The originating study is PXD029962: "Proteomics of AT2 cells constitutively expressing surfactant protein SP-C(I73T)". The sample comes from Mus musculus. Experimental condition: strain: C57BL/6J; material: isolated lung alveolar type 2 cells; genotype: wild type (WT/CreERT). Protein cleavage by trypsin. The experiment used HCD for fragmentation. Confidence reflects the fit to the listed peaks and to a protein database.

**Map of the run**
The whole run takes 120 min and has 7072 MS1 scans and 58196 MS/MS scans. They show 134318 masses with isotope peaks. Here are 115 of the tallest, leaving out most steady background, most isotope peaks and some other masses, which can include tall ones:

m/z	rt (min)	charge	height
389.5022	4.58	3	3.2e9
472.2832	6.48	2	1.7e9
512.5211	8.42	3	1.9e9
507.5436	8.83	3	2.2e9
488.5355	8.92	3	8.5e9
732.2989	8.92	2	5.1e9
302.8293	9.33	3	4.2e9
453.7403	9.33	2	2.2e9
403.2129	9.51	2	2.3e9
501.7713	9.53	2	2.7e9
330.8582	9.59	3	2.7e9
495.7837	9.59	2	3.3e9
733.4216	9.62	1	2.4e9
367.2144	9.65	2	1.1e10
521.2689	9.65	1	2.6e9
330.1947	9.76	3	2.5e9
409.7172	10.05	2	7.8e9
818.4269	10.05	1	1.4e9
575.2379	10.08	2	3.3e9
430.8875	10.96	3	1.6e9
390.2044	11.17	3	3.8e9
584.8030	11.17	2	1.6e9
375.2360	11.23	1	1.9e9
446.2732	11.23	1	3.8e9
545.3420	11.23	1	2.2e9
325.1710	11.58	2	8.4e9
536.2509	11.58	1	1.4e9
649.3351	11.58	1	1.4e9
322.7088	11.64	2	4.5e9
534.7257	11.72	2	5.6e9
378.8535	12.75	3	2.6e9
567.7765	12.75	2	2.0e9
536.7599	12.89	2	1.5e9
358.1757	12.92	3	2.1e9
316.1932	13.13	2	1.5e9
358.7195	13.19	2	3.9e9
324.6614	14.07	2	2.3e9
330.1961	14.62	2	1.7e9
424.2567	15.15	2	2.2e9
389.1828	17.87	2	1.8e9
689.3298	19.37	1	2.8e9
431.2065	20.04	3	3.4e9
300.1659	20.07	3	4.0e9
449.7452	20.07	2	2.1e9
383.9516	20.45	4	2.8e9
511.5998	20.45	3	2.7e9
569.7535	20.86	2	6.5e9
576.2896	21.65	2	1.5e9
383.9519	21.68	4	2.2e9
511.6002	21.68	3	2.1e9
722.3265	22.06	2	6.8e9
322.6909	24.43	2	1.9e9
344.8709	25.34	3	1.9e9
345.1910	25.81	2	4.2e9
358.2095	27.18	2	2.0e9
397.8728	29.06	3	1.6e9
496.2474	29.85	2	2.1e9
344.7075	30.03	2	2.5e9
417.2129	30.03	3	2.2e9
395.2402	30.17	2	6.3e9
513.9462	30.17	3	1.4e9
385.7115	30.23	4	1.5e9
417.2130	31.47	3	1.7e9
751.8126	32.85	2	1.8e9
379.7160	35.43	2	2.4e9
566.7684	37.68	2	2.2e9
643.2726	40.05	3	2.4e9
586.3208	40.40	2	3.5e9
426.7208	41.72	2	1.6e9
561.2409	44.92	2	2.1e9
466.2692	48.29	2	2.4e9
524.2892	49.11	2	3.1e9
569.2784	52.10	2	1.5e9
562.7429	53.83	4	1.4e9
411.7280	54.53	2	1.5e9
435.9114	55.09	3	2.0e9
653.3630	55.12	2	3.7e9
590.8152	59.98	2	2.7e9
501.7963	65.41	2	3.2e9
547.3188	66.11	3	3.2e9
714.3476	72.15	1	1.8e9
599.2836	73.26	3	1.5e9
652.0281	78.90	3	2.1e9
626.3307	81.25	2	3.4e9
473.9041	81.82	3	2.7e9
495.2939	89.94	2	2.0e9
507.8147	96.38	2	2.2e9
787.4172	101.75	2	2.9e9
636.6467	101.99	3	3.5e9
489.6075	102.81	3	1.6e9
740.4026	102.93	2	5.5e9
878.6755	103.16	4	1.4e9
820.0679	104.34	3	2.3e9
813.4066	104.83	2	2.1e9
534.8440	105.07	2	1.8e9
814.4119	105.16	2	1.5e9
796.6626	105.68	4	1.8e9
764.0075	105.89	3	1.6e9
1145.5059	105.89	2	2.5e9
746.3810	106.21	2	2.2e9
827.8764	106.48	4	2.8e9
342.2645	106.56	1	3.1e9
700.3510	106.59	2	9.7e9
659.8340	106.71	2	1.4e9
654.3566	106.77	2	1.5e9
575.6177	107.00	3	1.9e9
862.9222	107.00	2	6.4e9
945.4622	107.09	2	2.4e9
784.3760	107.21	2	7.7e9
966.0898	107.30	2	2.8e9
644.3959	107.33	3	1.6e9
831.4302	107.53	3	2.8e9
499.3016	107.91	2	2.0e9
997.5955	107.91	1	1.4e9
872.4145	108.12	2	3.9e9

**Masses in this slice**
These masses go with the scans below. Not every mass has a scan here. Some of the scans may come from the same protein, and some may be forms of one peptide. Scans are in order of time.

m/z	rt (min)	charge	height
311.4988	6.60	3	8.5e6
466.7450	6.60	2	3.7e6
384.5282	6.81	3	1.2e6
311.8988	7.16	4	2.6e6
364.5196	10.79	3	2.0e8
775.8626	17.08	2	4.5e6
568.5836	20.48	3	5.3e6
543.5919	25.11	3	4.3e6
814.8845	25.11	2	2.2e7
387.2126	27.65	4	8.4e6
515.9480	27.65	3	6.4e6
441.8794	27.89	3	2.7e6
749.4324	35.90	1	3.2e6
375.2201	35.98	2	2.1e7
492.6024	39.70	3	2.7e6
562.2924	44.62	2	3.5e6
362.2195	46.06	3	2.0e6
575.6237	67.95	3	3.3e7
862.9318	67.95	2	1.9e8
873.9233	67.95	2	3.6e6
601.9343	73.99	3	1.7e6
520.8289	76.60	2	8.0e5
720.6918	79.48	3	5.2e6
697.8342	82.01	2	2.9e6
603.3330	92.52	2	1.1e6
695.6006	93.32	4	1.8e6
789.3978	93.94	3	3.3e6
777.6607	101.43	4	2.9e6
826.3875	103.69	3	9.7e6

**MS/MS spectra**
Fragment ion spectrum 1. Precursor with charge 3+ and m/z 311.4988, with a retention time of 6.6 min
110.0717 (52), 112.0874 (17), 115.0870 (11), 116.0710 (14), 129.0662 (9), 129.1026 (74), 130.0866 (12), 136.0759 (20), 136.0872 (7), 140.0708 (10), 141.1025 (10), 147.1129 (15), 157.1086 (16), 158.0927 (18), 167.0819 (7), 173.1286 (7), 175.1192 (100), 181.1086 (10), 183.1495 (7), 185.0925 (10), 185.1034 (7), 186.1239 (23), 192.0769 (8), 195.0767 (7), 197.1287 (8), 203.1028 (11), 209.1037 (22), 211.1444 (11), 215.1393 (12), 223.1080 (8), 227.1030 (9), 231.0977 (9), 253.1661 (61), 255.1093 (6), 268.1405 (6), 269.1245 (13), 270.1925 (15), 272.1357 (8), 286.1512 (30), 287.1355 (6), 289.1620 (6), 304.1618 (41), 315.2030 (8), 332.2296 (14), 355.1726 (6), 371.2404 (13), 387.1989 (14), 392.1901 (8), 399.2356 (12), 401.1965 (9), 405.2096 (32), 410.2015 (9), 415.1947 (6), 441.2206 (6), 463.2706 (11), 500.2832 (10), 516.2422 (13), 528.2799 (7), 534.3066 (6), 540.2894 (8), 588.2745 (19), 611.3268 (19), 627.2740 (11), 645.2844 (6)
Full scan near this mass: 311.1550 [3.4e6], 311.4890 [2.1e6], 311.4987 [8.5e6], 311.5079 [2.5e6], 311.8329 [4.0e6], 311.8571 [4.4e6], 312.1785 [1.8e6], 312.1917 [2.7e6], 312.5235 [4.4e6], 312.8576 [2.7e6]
Peak labels: {"175.1192": "y1", "304.1618": "y2", "405.2096": "y3", "410.2015": "y6 2+", "270.1925": "b2", "399.2356": "b3", "528.2799": "b4", "157.1086": "y1-H2O", "158.0927": "y1-NH3", "286.1512": "y2-H2O", "287.1355": "y2-NH3", "387.1989": "y3-H2O", "516.2422": "y4-H2O", "645.2844": "y5-H2O", "401.1965": "y6-H2O 2+", "253.1661": "b2-NH3", "371.2404": "a3", "500.2832": "a4", "203.1028": "internal ET-CO", "231.0977": "internal ET", "415.1947": "internal REE", "112.0874": "imm(R-NH3)"}
Candidate: LREETER
Certainty: 99%

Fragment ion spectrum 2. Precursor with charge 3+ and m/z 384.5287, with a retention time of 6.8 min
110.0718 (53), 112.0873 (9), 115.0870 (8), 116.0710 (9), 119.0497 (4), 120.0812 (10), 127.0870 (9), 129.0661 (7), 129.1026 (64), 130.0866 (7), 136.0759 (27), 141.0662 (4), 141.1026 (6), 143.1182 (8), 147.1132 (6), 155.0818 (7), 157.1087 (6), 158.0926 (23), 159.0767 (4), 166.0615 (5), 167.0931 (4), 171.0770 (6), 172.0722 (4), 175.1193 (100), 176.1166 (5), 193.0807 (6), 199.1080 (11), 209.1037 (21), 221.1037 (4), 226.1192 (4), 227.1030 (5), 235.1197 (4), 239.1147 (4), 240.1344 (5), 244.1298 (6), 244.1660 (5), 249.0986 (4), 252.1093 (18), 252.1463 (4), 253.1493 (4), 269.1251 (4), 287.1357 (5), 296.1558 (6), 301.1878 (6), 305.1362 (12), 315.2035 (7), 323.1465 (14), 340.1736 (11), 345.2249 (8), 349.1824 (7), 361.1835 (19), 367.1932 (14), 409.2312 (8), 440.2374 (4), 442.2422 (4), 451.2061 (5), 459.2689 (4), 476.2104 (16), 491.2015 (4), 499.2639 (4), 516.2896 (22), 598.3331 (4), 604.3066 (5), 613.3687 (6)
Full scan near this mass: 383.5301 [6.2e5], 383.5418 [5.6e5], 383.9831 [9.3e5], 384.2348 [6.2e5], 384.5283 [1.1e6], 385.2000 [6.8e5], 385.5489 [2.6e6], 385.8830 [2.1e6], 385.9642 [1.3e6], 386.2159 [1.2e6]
Peak labels: {"175.1193": "y1", "345.2249": "y3", "459.2689": "y4", "516.2896": "y5", "252.1093": "b2", "323.1465": "b3", "451.2061": "b4", "157.1087": "y1-H2O", "158.0926": "y1-NH3", "442.2422": "y4-NH3", "499.2639": "y5-NH3", "305.1362": "b3-H2O", "491.2015": "b5-NH3", "110.0718": "imm(H)", "112.0873": "imm(R-NH3)"}
Candidate: HNAQGQGNGLR
Certainty: 99%

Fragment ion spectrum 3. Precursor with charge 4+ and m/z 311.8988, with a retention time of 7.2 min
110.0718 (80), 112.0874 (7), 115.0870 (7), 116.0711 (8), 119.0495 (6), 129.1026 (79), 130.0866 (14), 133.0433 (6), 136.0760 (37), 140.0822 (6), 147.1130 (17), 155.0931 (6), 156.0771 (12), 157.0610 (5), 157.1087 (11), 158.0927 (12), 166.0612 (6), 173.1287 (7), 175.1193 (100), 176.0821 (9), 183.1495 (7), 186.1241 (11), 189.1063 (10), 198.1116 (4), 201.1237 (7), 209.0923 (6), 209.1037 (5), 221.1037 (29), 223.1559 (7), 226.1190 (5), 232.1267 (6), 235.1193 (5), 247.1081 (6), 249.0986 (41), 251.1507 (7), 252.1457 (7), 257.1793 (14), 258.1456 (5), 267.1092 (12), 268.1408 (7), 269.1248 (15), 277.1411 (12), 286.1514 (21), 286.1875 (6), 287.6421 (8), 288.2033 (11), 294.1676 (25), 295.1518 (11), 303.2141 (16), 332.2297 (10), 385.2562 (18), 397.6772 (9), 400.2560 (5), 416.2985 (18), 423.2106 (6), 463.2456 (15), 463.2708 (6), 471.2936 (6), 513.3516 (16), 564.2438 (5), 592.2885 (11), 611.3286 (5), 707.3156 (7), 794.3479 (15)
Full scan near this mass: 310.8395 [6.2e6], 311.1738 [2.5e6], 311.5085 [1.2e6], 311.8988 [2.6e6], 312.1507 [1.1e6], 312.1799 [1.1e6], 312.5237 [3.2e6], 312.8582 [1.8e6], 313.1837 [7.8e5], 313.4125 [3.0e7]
Peak labels: {"175.1193": "y1", "303.2141": "y2", "463.2456": "y3", "232.1267": "y3 2+", "592.2885": "y4", "707.3156": "y5", "794.3479": "y6", "397.6772": "y6 2+", "226.1190": "b4 2+", "157.1087": "y1-H2O", "158.0927": "y1-NH3", "286.1875": "y2-NH3", "287.6421": "y4-H2O 2+", "110.0718": "imm(H)", "112.0874": "imm(R-NH3)", "133.0433": "imm(C(cam))"}
Candidate: AEHISDEC[Carbamidomethyl]KR
Certainty: 99%

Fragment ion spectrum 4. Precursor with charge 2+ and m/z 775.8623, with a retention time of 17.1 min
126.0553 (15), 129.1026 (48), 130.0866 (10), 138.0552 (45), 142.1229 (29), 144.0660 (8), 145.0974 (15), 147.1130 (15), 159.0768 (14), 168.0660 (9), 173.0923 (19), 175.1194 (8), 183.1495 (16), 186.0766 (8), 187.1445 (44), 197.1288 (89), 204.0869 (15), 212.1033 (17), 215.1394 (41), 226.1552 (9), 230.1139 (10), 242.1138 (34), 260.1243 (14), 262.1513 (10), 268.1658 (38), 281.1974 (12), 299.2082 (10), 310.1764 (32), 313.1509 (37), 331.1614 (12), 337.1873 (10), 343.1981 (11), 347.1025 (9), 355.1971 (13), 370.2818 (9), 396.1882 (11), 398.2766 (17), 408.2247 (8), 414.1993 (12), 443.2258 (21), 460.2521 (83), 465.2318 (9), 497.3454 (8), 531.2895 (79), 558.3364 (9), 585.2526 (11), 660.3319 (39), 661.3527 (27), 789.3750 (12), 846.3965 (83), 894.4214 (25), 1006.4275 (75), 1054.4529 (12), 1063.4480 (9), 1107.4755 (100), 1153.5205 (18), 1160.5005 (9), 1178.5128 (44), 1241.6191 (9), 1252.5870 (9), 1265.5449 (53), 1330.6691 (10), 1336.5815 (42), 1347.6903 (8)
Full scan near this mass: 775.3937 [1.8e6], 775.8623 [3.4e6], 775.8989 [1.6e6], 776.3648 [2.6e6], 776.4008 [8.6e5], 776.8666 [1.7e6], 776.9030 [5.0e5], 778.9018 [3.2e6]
Peak labels: {"262.1513": "y2", "460.2521": "y4", "531.2895": "y5", "660.3319": "y6", "789.3750": "y7", "846.3965": "y8", "1006.4275": "y9", "1107.4755": "y10", "1178.5128": "y11", "1265.5449": "y12", "1336.5815": "y13", "215.1394": "b2", "443.2258": "y4-NH3", "1160.5005": "y11-H2O", "197.1288": "b2-H2O", "268.1658": "b3-H2O", "355.1971": "b4-H2O", "187.1445": "a2", "145.0974": "internal TA-CO", "159.0768": "internal AS", "173.0923": "internal TA", "212.1033": "internal ASA-H2O", "230.1139": "internal ASA", "242.1138": "internal TAS-H2O", "260.1243": "internal TAS", "331.1614": "internal TASA", "347.1025": "internal C[Carbamidomethyl]GE"}
Candidate: ITASATC[Carbamidomethyl]GEEAPTRS
Certainty: 99%

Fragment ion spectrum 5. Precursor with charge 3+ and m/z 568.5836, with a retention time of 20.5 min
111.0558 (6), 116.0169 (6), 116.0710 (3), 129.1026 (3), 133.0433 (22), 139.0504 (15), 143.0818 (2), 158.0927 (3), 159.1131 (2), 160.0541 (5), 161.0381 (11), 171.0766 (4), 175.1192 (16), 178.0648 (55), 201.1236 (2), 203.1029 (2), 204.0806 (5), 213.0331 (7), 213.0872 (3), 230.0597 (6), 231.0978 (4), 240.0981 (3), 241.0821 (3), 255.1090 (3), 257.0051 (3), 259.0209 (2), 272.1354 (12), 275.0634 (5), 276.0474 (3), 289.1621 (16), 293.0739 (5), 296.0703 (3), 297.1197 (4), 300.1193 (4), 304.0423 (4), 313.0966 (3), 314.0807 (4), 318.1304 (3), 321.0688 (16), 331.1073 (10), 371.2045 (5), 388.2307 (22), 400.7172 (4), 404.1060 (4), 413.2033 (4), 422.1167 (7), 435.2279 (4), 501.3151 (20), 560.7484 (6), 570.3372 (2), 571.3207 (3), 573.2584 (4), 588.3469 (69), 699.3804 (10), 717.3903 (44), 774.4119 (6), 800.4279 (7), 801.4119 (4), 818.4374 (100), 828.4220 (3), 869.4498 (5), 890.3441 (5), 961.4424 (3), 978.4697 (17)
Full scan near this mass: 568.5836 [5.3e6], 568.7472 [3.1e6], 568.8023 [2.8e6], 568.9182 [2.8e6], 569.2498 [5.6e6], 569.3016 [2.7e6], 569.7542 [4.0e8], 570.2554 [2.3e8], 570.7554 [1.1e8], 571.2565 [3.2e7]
Peak labels: {"175.1192": "y1", "573.2584": "y4", "890.3441": "y7", "158.0927": "y1-NH3", "297.1197": "b3-H2O", "133.0433": "imm(C(cam))"}
Candidate: EGQELASVSDDHTC[Carbamidomethyl]R
Certainty: 60%
Other candidates: none of these (40%)

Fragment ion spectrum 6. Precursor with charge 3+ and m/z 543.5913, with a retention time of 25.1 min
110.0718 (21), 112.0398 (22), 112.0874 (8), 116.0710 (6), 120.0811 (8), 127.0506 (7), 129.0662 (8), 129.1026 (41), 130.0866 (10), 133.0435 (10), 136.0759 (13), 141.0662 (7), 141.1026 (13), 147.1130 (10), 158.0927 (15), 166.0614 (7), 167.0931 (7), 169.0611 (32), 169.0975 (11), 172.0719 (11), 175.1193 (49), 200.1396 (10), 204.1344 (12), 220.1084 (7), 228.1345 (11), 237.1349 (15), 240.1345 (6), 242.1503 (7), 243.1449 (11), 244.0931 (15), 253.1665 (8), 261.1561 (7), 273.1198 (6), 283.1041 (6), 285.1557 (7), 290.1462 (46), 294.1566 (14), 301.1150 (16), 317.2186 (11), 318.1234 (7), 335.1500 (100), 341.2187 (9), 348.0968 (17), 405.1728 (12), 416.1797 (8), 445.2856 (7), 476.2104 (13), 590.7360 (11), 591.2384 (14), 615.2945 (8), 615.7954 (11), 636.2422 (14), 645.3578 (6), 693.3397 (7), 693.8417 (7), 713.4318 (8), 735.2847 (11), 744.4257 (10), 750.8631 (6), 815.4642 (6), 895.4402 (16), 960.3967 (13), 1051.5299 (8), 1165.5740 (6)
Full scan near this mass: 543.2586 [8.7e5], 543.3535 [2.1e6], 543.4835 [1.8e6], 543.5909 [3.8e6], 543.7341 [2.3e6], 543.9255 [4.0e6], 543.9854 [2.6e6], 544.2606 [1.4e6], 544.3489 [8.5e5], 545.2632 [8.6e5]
Peak labels: {"175.1193": "y1", "335.1500": "y2", "735.2847": "y6", "960.3967": "y9", "615.2945": "y11 2+", "693.3397": "y13 2+", "244.0931": "b3", "301.1150": "b4", "158.0927": "y1-NH3", "318.1234": "y2-NH3", "169.0611": "b2-H2O", "283.1041": "b4-H2O", "273.1198": "a4", "172.0719": "internal GGG", "112.0874": "imm(R-NH3)", "133.0435": "imm(C(cam))", "615.7954": "y11 2+ isotope", "693.8417": "y13 2+ isotope"}
Candidate: [Acetyl]-SGGGVIRGPAGNNDC[Carbamidomethyl]R
Certainty: 90%

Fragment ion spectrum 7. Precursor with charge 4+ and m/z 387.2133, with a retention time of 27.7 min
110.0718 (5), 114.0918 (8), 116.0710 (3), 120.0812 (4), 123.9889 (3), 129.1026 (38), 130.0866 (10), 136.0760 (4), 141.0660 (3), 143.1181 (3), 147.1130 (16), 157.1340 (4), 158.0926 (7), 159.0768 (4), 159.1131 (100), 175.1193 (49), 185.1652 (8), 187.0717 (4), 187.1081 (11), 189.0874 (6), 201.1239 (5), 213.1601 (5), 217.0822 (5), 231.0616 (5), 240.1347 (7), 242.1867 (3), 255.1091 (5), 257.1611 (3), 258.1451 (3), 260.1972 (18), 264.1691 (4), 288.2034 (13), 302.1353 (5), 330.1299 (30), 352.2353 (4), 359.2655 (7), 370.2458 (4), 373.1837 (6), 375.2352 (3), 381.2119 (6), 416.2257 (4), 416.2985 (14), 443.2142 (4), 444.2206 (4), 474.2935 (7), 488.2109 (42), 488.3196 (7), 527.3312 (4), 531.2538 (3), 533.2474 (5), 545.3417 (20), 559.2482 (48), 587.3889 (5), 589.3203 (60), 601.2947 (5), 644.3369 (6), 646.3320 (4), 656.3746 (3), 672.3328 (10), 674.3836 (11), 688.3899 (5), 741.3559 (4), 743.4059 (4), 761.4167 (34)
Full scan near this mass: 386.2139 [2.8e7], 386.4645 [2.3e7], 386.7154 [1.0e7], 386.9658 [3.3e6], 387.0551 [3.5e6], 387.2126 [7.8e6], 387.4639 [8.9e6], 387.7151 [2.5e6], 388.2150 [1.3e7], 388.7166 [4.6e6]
Peak labels: {"175.1193": "y1", "288.2034": "y2", "416.2985": "y3", "545.3417": "y4", "674.3836": "y5", "761.4167": "y6", "381.2119": "y6 2+", "601.2947": "b5", "672.3328": "b6", "158.0926": "y1-NH3", "527.3312": "y4-H2O", "264.1691": "y4-H2O 2+", "656.3746": "y5-H2O", "743.4059": "y6-H2O", "201.1239": "a2", "644.3369": "a6", "373.1837": "internal DRT", "444.2206": "internal RTDA", "488.2109": "internal DRTD"}
Candidate: IDRTDAISEEKLR
Certainty: 99%

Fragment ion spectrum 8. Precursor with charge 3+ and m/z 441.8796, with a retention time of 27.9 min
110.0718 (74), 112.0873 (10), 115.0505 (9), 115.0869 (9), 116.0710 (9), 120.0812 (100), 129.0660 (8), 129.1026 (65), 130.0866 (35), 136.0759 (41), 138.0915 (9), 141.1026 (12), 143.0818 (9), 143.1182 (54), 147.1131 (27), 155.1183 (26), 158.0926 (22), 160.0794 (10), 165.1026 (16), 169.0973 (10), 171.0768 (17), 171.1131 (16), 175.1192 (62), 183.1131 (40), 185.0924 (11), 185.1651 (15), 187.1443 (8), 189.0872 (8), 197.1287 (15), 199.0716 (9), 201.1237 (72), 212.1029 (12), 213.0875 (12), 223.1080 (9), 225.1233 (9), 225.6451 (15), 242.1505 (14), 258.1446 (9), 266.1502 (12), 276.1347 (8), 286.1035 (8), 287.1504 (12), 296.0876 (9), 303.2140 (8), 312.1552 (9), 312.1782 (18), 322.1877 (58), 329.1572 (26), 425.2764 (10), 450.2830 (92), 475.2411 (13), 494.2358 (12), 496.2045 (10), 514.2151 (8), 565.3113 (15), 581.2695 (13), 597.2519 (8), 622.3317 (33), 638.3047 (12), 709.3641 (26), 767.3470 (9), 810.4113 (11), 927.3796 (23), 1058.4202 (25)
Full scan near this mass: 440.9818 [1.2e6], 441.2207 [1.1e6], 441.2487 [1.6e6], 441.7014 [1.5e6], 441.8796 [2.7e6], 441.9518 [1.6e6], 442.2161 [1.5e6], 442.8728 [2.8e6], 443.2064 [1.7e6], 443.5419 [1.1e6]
Peak labels: {"147.1131": "y1", "303.2140": "y2", "450.2830": "y3", "225.6451": "y3 2+", "565.3113": "y4", "622.3317": "y5", "709.3641": "y6", "810.4113": "y7", "312.1552": "b3", "514.2151": "b5", "129.1026": "y1-H2O", "130.0866": "y1-NH3", "496.2045": "b5-H2O", "597.2519": "b6-H2O", "201.1237": "a2", "286.1035": "internal T[Dehydrated]SD", "112.0873": "imm(R-NH3)", "120.0812": "imm(F)"}
Candidate: DIT[Dehydrated]SDTSGDFRK
Certainty: 30%
Other candidates: DITS[Dehydrated]DTSGDFRK (25%); DITSD[Dehydrated]TSGDFRK (20%); D[Dehydrated]ITSDTSGDFRK (15%)
These differ only in where the modification sits.

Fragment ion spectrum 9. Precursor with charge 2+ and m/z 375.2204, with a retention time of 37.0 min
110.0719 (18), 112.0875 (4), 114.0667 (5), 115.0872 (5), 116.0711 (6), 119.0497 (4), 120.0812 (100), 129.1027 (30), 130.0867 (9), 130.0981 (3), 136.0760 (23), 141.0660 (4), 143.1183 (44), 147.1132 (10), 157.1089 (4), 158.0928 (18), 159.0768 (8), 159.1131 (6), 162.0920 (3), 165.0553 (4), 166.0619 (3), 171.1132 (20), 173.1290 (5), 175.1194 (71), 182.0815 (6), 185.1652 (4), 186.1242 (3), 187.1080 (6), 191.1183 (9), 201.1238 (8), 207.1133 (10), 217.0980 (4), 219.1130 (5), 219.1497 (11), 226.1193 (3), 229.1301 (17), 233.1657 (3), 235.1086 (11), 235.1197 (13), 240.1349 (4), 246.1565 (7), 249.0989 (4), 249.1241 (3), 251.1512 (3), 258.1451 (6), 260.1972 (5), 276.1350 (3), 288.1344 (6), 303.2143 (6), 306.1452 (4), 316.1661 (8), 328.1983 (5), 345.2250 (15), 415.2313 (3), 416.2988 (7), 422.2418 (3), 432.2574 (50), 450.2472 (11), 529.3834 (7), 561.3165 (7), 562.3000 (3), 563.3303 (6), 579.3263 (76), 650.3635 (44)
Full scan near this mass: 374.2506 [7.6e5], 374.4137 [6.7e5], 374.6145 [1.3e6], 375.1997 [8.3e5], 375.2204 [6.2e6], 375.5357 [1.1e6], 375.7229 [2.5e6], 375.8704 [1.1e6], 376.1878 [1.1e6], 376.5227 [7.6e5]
Peak labels: {"175.1194": "y1", "246.1565": "y2", "345.2250": "y3", "432.2574": "y4", "579.3263": "y5", "650.3635": "y6", "171.1132": "b2", "157.1089": "y1-H2O", "158.0928": "y1-NH3", "229.1301": "y2-NH3", "328.1983": "y3-NH3", "415.2313": "y4-NH3", "561.3165": "y5-H2O", "562.3000": "y5-NH3", "143.1183": "a2", "159.1131": "internal SV-CO", "187.1080": "internal SV", "191.1183": "internal AF-CO", "207.1133": "internal FS-CO", "217.0980": "internal FS-H2O", "219.1130": "internal AF", "235.1086": "internal FS", "240.1349": "internal SVA-H2O", "258.1451": "internal SVA", "288.1344": "internal AFS-H2O", "306.1452": "internal AFS", "112.0875": "imm(R-NH3)", "120.0812": "imm(F)"}
Candidate: VAFSVAR
Certainty: 95%

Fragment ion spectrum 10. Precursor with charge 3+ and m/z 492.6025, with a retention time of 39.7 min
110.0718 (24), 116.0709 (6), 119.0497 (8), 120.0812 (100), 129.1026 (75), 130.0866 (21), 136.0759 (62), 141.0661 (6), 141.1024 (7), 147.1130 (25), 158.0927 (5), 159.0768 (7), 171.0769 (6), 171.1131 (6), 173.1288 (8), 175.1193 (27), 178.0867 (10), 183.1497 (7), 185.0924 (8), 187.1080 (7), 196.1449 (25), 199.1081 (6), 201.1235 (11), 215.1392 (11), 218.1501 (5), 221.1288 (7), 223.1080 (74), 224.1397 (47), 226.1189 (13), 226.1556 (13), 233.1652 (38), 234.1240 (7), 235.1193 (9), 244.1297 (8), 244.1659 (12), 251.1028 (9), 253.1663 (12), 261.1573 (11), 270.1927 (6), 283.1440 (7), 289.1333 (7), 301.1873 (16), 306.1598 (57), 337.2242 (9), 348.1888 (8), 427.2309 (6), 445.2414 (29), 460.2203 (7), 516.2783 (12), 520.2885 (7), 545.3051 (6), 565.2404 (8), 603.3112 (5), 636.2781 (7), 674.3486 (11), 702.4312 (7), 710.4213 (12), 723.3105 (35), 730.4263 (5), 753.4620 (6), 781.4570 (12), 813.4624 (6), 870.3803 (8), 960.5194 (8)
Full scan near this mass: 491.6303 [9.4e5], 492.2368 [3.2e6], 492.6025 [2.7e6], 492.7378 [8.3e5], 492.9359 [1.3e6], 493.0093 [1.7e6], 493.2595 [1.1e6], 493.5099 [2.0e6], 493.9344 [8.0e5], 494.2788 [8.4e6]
Peak labels: {"147.1130": "y1", "261.1573": "y2", "348.1888": "y3", "445.2414": "y4", "516.2783": "y5", "251.1028": "b2", "520.2885": "b4", "730.4263": "b6", "960.5194": "b8", "129.1026": "y1-H2O", "130.0866": "y1-NH3", "244.1297": "y2-NH3", "427.2309": "y4-H2O", "813.4624": "b7-H2O", "223.1080": "a2", "702.4312": "a6", "136.0759": "imm(Y)"}
Candidate: SYLRPITEAPSNK
Certainty: 99%
Another precursor seems to contribute: LFSASGDMR, charge 2, m/z 492.24; its peaks: y1 175.1193, y2 306.1598, y5 565.2404, y6 636.2781, y7 723.3105, y8 870.3803

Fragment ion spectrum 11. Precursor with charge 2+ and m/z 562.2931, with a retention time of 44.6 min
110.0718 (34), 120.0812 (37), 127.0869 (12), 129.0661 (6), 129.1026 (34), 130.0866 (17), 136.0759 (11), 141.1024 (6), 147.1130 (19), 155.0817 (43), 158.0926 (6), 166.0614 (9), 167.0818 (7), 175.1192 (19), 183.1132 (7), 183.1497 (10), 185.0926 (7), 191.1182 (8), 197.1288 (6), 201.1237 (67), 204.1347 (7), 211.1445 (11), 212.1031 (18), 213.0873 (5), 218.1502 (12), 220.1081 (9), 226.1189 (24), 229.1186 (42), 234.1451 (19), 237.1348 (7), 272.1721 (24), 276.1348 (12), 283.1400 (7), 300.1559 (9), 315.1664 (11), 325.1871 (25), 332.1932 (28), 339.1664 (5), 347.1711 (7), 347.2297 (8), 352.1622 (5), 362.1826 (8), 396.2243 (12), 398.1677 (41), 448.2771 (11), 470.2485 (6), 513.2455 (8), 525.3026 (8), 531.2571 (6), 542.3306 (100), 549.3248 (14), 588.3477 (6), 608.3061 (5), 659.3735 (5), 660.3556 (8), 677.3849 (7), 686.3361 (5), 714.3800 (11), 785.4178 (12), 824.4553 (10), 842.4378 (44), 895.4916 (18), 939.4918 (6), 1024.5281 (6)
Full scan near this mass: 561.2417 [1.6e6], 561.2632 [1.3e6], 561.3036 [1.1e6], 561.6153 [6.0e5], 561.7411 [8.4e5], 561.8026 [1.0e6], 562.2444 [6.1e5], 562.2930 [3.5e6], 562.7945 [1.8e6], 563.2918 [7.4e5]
Peak labels: {"147.1130": "y1", "218.1502": "y2", "332.1932": "y3", "542.3306": "y5", "714.3800": "y7", "785.4178": "y8", "842.4378": "y9", "939.4918": "y10", "470.2485": "y10 2+", "185.0926": "b2", "339.1664": "b4", "129.1026": "y1-H2O", "130.0866": "y1-NH3", "201.1237": "y2-NH3", "315.1664": "y3-NH3", "525.3026": "y5-NH3", "167.0818": "b2-H2O", "226.1189": "internal APG", "283.1400": "internal PGAG", "325.1871": "internal PLN", "396.2243": "internal PLNA", "398.1677": "internal PGAGD"}
Candidate: [Acetyl]-AAPGAGDPLNAK
Certainty: 99%
Another precursor seems to contribute: VEAFQTTISK, charge 2, m/z 562.31; its peaks: b2 229.1186, y2 234.1451, b3 300.1559, y3 347.2297, y4 448.2771, y5 549.3248, y6 677.3849, y7 824.4553, y8 895.4916, y9 1024.5281

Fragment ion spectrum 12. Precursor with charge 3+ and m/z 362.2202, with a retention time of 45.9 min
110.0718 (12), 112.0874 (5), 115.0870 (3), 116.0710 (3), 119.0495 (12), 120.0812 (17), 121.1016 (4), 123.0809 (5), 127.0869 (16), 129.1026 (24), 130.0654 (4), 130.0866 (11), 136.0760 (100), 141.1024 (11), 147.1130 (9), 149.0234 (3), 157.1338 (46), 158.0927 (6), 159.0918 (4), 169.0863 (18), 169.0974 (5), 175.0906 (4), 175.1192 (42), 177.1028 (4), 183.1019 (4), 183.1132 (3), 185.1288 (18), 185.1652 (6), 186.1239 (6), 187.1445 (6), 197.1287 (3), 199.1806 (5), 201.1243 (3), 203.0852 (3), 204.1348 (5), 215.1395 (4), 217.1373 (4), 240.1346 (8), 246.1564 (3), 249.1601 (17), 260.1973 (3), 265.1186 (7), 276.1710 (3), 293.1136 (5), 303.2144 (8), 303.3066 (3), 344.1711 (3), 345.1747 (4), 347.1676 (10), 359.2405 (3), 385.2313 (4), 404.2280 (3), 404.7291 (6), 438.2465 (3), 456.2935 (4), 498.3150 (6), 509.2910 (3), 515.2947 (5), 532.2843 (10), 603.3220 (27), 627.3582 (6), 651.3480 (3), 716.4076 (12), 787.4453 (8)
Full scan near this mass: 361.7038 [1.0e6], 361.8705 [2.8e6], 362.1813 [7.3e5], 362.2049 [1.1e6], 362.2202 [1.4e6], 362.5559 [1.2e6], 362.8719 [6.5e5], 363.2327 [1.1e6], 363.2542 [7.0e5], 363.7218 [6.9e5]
Peak labels: {"175.1192": "y1", "347.1676": "y3", "532.2843": "y4", "603.3220": "y5", "716.4076": "y6", "787.4453": "y7", "185.1288": "b2", "158.0927": "y1-NH3", "157.1338": "a2", "112.0874": "imm(R-NH3)"}
Candidate: ALLALAK[Carbamidomethyl]GDR
Certainty: 75%
Other candidates: none of these (25%)

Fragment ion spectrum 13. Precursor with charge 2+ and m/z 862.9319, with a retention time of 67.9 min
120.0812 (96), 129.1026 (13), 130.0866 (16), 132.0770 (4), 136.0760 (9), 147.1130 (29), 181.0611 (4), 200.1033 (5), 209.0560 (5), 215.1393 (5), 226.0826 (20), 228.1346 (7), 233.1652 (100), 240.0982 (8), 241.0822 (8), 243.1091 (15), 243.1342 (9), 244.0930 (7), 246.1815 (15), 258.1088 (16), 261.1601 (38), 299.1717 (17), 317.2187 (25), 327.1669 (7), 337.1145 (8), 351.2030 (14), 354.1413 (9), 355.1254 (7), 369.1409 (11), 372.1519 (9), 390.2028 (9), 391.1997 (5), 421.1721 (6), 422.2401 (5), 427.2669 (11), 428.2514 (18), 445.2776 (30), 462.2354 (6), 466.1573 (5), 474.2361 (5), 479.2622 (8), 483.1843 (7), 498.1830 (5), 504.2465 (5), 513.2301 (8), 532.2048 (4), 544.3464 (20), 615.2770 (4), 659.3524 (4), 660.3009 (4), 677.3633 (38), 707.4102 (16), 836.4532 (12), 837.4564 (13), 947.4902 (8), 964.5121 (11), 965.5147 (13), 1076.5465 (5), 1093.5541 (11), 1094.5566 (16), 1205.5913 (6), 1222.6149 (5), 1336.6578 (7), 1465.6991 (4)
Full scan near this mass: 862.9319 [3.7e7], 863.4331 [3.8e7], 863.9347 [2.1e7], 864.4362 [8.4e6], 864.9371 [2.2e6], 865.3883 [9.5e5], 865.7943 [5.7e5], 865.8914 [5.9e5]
Peak labels: {"147.1130": "y1", "246.1815": "y2", "317.2187": "y3", "445.2776": "y4", "544.3464": "y5", "707.4102": "y6", "836.4532": "y7", "964.5121": "y8", "1093.5541": "y9", "261.1601": "b2", "390.2028": "b3", "504.2465": "b4", "129.1026": "y1-H2O", "130.0866": "y1-NH3", "427.2669": "y4-H2O", "428.2514": "y4-NH3", "947.4902": "y8-NH3", "615.2770": "b5-NH3", "233.1652": "a2", "200.1033": "internal QA", "215.1393": "internal LE-CO", "226.0826": "internal EN-H2O", "228.1346": "internal VQ", "240.0982": "internal QE-H2O", "243.1091": "internal NQ", "243.1342": "internal LE", "244.0930": "internal EN", "258.1088": "internal QE", "299.1717": "internal VQA", "354.1413": "internal ENQ-H2O", "372.1519": "internal ENQ", "391.1997": "internal YVQ", "421.1721": "internal QEY", "462.2354": "internal YVQA", "120.0812": "imm(F)", "136.0760": "imm(Y)", "837.4564": "y7 isotope", "965.5147": "y8 isotope"}
Candidate: FLENQEQEYVQAVK
Certainty: 99%

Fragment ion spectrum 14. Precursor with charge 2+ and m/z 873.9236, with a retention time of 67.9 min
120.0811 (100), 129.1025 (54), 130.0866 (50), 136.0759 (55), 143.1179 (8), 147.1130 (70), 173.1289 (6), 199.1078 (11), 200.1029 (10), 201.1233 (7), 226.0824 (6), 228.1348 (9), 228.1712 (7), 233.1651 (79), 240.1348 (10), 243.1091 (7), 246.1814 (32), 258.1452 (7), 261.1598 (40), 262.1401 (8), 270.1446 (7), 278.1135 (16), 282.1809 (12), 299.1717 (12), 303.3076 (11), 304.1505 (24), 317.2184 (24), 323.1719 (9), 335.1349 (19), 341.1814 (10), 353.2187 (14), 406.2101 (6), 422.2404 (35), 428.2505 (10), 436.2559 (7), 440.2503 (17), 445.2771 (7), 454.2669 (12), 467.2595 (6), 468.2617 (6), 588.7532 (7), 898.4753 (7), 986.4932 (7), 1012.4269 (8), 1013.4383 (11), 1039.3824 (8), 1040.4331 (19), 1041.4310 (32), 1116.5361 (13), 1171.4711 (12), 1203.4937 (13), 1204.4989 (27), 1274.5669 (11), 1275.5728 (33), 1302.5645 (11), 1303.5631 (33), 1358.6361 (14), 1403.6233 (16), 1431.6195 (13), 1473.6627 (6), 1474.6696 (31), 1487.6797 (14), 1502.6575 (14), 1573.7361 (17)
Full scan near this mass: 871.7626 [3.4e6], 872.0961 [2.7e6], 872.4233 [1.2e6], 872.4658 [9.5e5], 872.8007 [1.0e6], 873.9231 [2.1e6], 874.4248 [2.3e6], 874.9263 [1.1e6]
Relative to scan 13, the neutral mass is about 21.98 Da heavier. Shared peaks include that scan's b2, y1, y2, y3 and y4.
Peak labels: {"147.1130": "y1", "246.1814": "y2", "317.2184": "y3", "445.2771": "y4", "261.1598": "b2", "1040.4331": "b8", "1203.4937": "b9", "1302.5645": "b10", "129.1025": "y1-H2O", "130.0866": "y1-NH3", "228.1712": "y2-H2O", "428.2505": "y4-NH3", "233.1651": "a2", "1274.5669": "a10", "200.1029": "internal QA", "228.1348": "internal VQ", "243.1091": "internal NQ", "299.1717": "internal VQA", "120.0811": "imm(F)", "136.0759": "imm(Y)"}
Candidate: FLENQEQEYVQAVK with a sodium ion in place of a proton (+21.982 Da); the site is not settled
Certainty: 90%

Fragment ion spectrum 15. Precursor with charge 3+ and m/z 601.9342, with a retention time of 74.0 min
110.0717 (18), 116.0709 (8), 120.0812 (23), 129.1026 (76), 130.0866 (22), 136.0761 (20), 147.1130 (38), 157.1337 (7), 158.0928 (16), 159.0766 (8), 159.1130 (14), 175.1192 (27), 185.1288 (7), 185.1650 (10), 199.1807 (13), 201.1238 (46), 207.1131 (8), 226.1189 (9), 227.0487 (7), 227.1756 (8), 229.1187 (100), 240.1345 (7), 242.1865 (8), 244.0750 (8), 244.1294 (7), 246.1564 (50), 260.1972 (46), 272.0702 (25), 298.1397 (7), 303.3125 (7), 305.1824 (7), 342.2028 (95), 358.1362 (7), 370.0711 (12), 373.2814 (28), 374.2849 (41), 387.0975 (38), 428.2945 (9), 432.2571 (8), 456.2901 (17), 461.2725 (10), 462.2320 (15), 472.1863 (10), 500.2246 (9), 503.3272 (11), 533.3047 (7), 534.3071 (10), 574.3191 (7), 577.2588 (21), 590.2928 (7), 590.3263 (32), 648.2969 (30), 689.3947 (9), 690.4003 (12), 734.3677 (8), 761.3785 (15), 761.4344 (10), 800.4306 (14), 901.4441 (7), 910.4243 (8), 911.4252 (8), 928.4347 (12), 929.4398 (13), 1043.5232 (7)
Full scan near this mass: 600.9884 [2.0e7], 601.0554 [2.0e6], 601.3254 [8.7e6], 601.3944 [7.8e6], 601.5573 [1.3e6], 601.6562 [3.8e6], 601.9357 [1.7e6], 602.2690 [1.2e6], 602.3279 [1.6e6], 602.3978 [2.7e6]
Peak labels: {"175.1192": "y1", "246.1564": "y2", "462.2320": "y4", "577.2588": "y5", "648.2969": "y6", "761.3785": "y7", "272.0702": "b2", "387.0975": "b3", "158.0928": "y1-NH3", "370.0711": "b3-NH3", "244.0750": "a2", "358.1362": "internal NQD"}
Candidate: C[Carbamidomethyl]Q[Ammonia-loss]DLSVNQDLADTDAR
Certainty: 75%
Other candidates: none of these (25%)

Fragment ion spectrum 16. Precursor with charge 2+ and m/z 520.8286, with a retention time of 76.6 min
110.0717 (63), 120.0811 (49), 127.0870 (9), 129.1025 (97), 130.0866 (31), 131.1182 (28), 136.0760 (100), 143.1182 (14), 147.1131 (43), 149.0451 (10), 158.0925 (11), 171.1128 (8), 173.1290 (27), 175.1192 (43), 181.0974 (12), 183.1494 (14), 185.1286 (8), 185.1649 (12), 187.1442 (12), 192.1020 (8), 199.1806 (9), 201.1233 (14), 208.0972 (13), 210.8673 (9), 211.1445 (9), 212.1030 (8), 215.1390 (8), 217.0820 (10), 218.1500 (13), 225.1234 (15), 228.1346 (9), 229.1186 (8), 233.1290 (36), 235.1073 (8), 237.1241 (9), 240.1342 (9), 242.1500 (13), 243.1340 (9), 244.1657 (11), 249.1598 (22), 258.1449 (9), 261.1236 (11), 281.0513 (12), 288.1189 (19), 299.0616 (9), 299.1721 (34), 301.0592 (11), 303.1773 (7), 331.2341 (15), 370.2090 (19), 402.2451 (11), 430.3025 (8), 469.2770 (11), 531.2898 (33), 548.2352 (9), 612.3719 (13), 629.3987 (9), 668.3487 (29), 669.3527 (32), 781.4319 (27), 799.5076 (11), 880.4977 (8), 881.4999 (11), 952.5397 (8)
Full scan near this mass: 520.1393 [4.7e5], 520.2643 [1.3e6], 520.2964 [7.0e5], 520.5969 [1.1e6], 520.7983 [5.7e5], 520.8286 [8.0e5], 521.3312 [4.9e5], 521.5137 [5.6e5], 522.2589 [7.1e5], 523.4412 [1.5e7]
Peak labels: {"147.1131": "y1", "218.1500": "y2", "331.2341": "y3", "430.3025": "y4", "629.3987": "y6", "799.5076": "y8", "242.1500": "b2", "299.1721": "b3", "129.1025": "y1-H2O", "130.0866": "y1-NH3", "201.1233": "y2-NH3", "612.3719": "y6-NH3", "225.1234": "b2-NH3"}
Candidate: LQGLQAVLAK
Certainty: 99%

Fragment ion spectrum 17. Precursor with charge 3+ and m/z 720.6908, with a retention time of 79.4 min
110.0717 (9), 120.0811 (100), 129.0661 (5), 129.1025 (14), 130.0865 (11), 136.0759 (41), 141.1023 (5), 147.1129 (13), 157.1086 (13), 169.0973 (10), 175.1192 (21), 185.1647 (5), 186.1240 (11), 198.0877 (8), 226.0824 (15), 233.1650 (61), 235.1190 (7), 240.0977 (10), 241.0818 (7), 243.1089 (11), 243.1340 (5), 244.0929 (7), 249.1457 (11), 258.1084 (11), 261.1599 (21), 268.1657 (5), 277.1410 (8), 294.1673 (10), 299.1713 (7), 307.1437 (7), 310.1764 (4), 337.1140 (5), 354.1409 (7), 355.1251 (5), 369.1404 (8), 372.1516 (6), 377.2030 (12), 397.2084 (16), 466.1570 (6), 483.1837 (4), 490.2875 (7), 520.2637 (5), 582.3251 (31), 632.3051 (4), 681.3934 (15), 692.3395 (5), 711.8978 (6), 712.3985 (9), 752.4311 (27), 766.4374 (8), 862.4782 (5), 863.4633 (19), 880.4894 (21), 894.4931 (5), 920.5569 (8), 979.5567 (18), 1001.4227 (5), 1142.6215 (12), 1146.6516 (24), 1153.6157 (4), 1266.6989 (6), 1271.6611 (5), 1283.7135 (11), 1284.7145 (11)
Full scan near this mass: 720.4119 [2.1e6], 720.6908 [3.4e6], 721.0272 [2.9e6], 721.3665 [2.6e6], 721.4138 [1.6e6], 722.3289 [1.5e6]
Against scan 13, the neutral mass is about 435.20 Da heavier. The peaks in common include scan 13's b2 and y1. Moved by the same mass: that scan's y2 to 681.3934 (y5 here), y3 to 752.4311 (y6 here), y4 to 880.4894 (y7 here), y5 to 979.5567 (y8 here), y6 to 1142.6215 (y9 here).
Peak labels: {"147.1129": "y1", "310.1764": "y2", "397.2084": "y3", "582.3251": "y4", "681.3934": "y5", "752.4311": "y6", "880.4894": "y7", "979.5567": "y8", "490.2875": "y8 2+", "1142.6215": "y9", "1271.6611": "y10", "261.1599": "b2", "632.3051": "b5", "129.1025": "y1-H2O", "130.0865": "y1-NH3", "862.4782": "y7-H2O", "863.4633": "y7-NH3", "1001.4227": "b8-NH3", "233.1650": "a2", "226.0824": "internal EN-H2O", "240.0977": "internal QE-H2O", "243.1089": "internal NQ", "243.1340": "internal LE", "244.0929": "internal EN", "258.1084": "internal QE", "299.1713": "internal VQA", "354.1409": "internal ENQ-H2O", "372.1516": "internal ENQ", "120.0811": "imm(F)", "136.0759": "imm(Y)"}
Candidate: FLENQEQEYVQAVK[Carbamidomethyl]SYK
Certainty: 90%

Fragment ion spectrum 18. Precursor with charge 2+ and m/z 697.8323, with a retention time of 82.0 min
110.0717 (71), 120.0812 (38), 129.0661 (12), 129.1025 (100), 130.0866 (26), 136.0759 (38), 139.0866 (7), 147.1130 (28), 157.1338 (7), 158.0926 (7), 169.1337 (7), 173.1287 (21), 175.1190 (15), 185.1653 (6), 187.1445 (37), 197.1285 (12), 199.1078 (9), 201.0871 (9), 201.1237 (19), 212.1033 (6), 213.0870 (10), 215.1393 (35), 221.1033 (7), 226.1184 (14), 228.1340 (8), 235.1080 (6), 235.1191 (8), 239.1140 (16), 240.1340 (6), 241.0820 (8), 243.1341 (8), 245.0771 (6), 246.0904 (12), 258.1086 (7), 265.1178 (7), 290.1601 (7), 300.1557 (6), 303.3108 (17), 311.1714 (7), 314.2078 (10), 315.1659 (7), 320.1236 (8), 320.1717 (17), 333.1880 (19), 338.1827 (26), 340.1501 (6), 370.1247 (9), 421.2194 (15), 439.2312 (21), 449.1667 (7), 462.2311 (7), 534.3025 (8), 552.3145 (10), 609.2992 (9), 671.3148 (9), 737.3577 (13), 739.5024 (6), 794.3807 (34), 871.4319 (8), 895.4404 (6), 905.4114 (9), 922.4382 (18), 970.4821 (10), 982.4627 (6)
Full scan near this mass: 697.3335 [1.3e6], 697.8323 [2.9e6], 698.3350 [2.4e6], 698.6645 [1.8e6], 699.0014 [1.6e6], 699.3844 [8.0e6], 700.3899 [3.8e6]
Peak labels: none made
Candidate: unassigned

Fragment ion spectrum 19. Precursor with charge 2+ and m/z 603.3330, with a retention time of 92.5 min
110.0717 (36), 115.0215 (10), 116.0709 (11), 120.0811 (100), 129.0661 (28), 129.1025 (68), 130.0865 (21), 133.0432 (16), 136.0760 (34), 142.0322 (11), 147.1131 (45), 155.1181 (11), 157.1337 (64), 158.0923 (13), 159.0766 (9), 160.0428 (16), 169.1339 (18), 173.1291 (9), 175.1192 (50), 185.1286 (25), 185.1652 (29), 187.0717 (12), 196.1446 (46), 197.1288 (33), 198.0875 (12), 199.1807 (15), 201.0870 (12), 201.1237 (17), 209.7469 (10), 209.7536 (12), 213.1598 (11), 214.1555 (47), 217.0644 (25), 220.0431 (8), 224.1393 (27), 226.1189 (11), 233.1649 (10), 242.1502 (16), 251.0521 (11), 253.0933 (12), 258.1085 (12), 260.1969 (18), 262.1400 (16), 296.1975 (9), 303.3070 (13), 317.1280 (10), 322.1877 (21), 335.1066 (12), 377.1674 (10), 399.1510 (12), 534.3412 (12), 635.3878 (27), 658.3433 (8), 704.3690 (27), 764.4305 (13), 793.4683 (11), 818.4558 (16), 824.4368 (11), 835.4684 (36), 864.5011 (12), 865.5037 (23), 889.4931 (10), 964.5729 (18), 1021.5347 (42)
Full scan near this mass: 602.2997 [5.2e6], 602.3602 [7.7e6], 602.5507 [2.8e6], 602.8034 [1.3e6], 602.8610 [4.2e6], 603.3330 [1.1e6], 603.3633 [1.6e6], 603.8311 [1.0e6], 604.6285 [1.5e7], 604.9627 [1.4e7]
Peak labels: {"175.1192": "y1", "322.1877": "y2", "534.3412": "y4", "635.3878": "y5", "764.4305": "y6", "835.4684": "y7", "1021.5347": "y9", "185.1286": "b2", "242.1502": "b3", "158.0923": "y1-NH3", "224.1393": "b3-H2O", "157.1337": "a2", "214.1555": "a3", "258.1085": "internal GEA", "120.0811": "imm(F)"}
Candidate: ALGEAETVLFR
Certainty: 99%

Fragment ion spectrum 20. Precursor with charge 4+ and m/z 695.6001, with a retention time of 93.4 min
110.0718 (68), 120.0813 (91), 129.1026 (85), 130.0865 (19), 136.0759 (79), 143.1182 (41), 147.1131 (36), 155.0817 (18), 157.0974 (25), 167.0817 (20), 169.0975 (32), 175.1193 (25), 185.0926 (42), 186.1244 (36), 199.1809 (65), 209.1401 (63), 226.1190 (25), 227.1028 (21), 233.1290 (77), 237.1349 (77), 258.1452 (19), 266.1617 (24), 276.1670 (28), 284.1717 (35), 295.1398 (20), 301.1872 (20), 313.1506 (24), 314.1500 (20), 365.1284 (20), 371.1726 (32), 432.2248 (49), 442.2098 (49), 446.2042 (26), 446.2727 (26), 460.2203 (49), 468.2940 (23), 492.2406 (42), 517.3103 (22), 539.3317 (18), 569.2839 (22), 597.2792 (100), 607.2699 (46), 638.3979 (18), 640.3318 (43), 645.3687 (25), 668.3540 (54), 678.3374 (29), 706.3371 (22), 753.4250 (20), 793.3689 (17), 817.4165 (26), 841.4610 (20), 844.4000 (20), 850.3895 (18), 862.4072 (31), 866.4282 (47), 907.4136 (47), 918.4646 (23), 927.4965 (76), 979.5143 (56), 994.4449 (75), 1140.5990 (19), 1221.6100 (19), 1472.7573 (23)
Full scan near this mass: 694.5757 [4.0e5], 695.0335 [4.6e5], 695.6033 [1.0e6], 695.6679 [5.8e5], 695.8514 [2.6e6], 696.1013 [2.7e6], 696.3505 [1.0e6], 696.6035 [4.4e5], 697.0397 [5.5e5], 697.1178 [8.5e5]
Peak labels: {"147.1131": "y1", "284.1717": "y2", "468.2940": "y4", "539.3317": "y5", "638.3979": "y6", "753.4250": "y7", "927.4965": "y9", "1140.5990": "y11", "862.4072": "b9", "129.1026": "y1-H2O", "130.0865": "y1-NH3", "266.1617": "y2-H2O", "844.4000": "b9-H2O", "258.1452": "internal SAV", "313.1506": "internal PGSA", "446.2042": "internal PSFN", "110.0718": "imm(H)", "120.0813": "imm(F)", "136.0759": "imm(Y)"}
Candidate: SYK[Carbamidomethyl]GGPGSAVSPYPSFNVSSDVAALHK
Certainty: 25%
Other candidates: [Carbamidomethyl]-SYKGGPGSAVSPYPSFNVSSDVAALHK (10%); none of these (65%)
These differ only in where the modification sits.

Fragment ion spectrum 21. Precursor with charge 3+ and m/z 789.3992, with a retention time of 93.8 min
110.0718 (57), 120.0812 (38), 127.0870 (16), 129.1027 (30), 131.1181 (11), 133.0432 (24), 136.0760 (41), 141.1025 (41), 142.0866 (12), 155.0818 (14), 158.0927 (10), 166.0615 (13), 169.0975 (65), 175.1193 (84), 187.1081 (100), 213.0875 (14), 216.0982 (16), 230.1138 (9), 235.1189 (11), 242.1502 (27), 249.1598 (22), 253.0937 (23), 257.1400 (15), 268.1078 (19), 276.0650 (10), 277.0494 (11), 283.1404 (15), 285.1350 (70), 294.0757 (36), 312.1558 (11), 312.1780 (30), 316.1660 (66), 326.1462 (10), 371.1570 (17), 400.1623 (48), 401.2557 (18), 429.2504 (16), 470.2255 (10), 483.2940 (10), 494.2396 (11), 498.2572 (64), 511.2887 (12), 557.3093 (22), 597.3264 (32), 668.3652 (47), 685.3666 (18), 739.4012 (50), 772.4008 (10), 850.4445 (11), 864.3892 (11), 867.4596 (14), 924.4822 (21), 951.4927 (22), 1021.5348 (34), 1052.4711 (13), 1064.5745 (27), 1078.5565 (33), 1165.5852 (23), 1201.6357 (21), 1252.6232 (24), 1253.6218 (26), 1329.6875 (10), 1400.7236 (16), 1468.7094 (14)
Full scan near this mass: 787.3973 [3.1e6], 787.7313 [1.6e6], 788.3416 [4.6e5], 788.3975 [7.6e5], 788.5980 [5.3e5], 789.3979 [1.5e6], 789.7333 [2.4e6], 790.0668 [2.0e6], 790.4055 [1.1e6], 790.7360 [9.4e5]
Peak labels: {"175.1193": "y1", "312.1780": "y2", "498.2572": "y3", "597.3264": "y4", "668.3652": "y5", "739.4012": "y6", "867.4596": "y7", "924.4822": "y8", "1021.5348": "y9", "1078.5565": "y10", "1165.5852": "y11", "1252.6232": "y12", "312.1558": "b3", "158.0927": "y1-NH3", "187.1081": "a2", "127.0870": "internal GP-CO", "141.1025": "internal PA-CO", "155.0818": "internal GP", "169.0975": "internal PA", "216.0982": "internal QS", "242.1502": "internal LQ", "283.1404": "internal PGQ", "316.1660": "internal PAF", "429.2504": "internal PAFL", "557.3093": "internal PAFLQ", "685.3666": "internal PAFLQQ", "110.0718": "imm(H)", "120.0812": "imm(F)", "1253.6218": "y12 isotope"}
Candidate: DVPAFLQQSQSSGPGQAAVWHR
Certainty: 99%

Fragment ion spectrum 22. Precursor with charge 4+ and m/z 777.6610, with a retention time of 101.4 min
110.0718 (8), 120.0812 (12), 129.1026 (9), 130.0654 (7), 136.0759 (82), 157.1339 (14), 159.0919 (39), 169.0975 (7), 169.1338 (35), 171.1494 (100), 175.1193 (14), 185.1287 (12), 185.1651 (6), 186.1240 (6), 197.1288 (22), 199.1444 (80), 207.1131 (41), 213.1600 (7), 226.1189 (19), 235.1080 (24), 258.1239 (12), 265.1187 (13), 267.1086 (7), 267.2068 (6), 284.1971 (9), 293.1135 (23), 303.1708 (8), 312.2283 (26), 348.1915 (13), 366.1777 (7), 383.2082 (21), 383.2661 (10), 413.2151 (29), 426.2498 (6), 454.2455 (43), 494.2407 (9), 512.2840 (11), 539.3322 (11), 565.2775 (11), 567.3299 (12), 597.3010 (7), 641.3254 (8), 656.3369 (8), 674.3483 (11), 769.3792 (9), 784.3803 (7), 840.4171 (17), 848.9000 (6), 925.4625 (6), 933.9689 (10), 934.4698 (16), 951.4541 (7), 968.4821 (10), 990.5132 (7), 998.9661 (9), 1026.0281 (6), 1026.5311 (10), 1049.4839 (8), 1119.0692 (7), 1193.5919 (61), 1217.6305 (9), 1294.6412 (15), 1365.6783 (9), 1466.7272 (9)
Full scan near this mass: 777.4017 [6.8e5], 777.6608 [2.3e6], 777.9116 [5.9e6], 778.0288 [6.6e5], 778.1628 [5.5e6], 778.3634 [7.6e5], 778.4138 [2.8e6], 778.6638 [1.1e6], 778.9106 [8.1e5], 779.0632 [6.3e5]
Peak labels: {"413.2151": "y3", "207.1131": "y3 2+", "512.2840": "y4", "641.3254": "y5", "769.3792": "y6", "840.4171": "y7", "968.4821": "y8", "1193.5919": "y10", "597.3010": "y10 2+", "1294.6412": "y11", "1365.6783": "y12", "1466.7272": "y13", "933.9689": "y17 2+", "990.5132": "y18 2+", "1026.0281": "y19 2+", "1119.0692": "y20 2+", "199.1444": "b2", "312.2283": "b3", "383.2661": "b4", "129.1026": "y1-H2O", "951.4541": "y8-NH3", "925.4625": "y17-NH3 2+", "171.1494": "a2", "157.1339": "internal LA-CO", "169.1338": "internal PV-CO", "185.1287": "internal LA", "185.1651": "internal VL-CO", "197.1288": "internal PV", "213.1600": "internal VL", "226.1189": "internal PQ", "235.1080": "internal AY", "258.1239": "internal WA", "265.1187": "internal YE-CO", "267.1086": "internal HE", "284.1971": "internal VLA", "293.1135": "internal YE", "348.1915": "internal LAY", "366.1777": "internal EVH", "383.2082": "internal PVW", "454.2455": "internal PVWA", "567.3299": "internal PVWAI", "110.0718": "imm(H)", "136.0759": "imm(Y)", "159.0919": "imm(W)", "934.4698": "y17 2+ isotope", "1026.5311": "y19 2+ isotope"}
Candidate: VVLAYEPVWAIGTGK[Carbamidomethyl]TATPQQAQEVHEK
Certainty: 70%
Other candidates: none of these (30%)

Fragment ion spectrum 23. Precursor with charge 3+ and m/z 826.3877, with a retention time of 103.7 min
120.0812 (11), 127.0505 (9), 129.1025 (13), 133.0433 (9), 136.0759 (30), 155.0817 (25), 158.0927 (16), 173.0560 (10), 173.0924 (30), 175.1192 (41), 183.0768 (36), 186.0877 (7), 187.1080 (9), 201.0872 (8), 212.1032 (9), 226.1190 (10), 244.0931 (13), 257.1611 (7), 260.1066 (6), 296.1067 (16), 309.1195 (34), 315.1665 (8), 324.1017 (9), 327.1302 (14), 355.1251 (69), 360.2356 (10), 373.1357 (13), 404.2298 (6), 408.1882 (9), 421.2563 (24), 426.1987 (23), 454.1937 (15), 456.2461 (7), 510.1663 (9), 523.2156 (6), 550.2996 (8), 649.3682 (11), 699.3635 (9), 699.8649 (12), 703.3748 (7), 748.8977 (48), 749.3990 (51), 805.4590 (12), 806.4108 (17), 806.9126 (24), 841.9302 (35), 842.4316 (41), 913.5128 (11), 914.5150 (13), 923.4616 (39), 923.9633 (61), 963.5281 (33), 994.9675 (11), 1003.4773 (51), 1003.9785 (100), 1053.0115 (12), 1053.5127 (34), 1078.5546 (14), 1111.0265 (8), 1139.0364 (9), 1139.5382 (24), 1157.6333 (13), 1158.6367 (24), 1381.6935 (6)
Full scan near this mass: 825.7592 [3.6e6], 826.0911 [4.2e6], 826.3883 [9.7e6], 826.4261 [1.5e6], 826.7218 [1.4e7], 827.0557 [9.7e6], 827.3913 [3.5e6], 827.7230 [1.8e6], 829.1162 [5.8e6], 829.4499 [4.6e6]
Peak labels: {"175.1192": "y1", "421.2563": "y3", "550.2996": "y4", "649.3682": "y5", "805.4590": "y7", "963.5281": "y9", "1078.5546": "y10", "699.3635": "y12 2+", "748.8977": "y13 2+", "806.4108": "y14 2+", "841.9302": "y15 2+", "923.4616": "y16 2+", "1003.4773": "y17 2+", "1053.0115": "y18 2+", "1139.0364": "y20 2+", "201.0872": "b2", "373.1357": "b4", "158.0927": "y1-NH3", "257.1611": "y2-NH3", "404.2298": "y3-NH3", "994.9675": "y17-NH3 2+", "183.0768": "b2-H2O", "355.1251": "b4-H2O", "454.1937": "b5-H2O", "173.0924": "a2", "173.0560": "internal GD", "244.0931": "internal AGD", "260.1066": "internal VC[Carbamidomethyl]", "296.1067": "internal C[Carbamidomethyl]Y-CO", "315.1665": "internal GTGV", "324.1017": "internal C[Carbamidomethyl]Y", "510.1663": "internal C[Carbamidomethyl]YAD", "120.0812": "imm(F)", "133.0433": "imm(C(cam))", "136.0759": "imm(Y)", "699.8649": "y12 2+ isotope", "749.3990": "y13 2+ isotope", "806.9126": "y14 2+ isotope", "842.4316": "y15 2+ isotope", "923.9633": "y16 2+ isotope", "1003.9785": "y17 2+ isotope", "1139.5382": "y20 2+ isotope"}
Candidate: EAGDVC[Carbamidomethyl]YADVYRDGTGVVEFVR
Certainty: 99%

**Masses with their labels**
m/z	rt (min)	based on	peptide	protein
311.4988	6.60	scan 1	LREETER	Dnm2
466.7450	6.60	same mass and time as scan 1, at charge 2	LREETER	Dnm2
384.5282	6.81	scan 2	HNAQGQGNGLR	Ppm1a
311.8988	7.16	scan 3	AEHISDEC[Carbamidomethyl]KR	Rpl3
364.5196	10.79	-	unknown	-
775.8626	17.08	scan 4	ITASATC[Carbamidomethyl]GEEAPTRS	Lama5
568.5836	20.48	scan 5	EGQELASVSDDHTC[Carbamidomethyl]R (uncertain)	Nup37, if the peptide is right
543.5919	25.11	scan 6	[Acetyl]-SGGGVIRGPAGNNDC[Carbamidomethyl]R	Srsf1
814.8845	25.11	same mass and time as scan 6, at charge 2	[Acetyl]-SGGGVIRGPAGNNDC[Carbamidomethyl]R	Srsf1
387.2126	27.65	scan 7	IDRTDAISEEKLR	Sar1a
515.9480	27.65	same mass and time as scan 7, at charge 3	IDRTDAISEEKLR	Sar1a
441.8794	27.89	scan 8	DIT[Dehydrated]SDTSGDFRK (site uncertain)	Anxa1
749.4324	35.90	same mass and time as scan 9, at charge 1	VAFSVAR	Rpl3
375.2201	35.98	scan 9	VAFSVAR	Rpl3
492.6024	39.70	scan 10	SYLRPITEAPSNK	Dennd4c
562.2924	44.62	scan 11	[Acetyl]-AAPGAGDPLNAK	Coa3
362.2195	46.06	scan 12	ALLALAK[Carbamidomethyl]GDR (uncertain)	Anxa1, if the peptide is right
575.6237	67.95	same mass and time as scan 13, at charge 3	FLENQEQEYVQAVK	Anxa1
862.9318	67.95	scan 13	FLENQEQEYVQAVK	Anxa1
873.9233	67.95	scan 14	FLENQEQEYVQAVK, carrying a sodium ion in place of a proton (+21.982 Da) at an undetermined site	Anxa1
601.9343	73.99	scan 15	C[Carbamidomethyl]Q[Ammonia-loss]DLSVNQDLADTDAR (uncertain)	Anxa1, if the peptide is right
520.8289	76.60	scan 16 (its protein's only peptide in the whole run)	LQGLQAVLAK	UPF0728 protein C10orf53 homolog (Q3KNL4) (rests on one peptide)
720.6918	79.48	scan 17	FLENQEQEYVQAVK[Carbamidomethyl]SYK	Anxa1
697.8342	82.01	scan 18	unknown	-
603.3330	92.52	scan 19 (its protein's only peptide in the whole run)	ALGEAETVLFR	Ankzf1 (rests on one peptide)
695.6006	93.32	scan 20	SYK[Carbamidomethyl]GGPGSAVSPYPSFNVSSDVAALHK (only a guess)	Anxa1, if the peptide is right
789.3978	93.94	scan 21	DVPAFLQQSQSSGPGQAAVWHR	Psmd13
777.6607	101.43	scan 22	VVLAYEPVWAIGTGK[Carbamidomethyl]TATPQQAQEVHEK (uncertain)	Tpi1, if the peptide is right
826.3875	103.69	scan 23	EAGDVC[Carbamidomethyl]YADVYRDGTGVVEFVR	Srsf1

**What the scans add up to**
- Scans 3 and 9: 2 peptides of Large ribosomal subunit protein uL3 (Rpl3, P27659). These scans cover residues 107-116 and 262-268 of its 403 residues.
- Scans 6 and 23: 2 peptides of Serine/arginine-rich splicing factor 1 (Srsf1, Q6PDM2). These scans cover residues 2-17 and 143-164 of its 248 residues.
- Scans 8, 13, 14 and 17: 3 peptides of Annexin A1 (Anxa1, P10107). These scans cover residues 13-29 and 167-178 of its 346 residues. Scans 12, 15 and 20 may belong here too.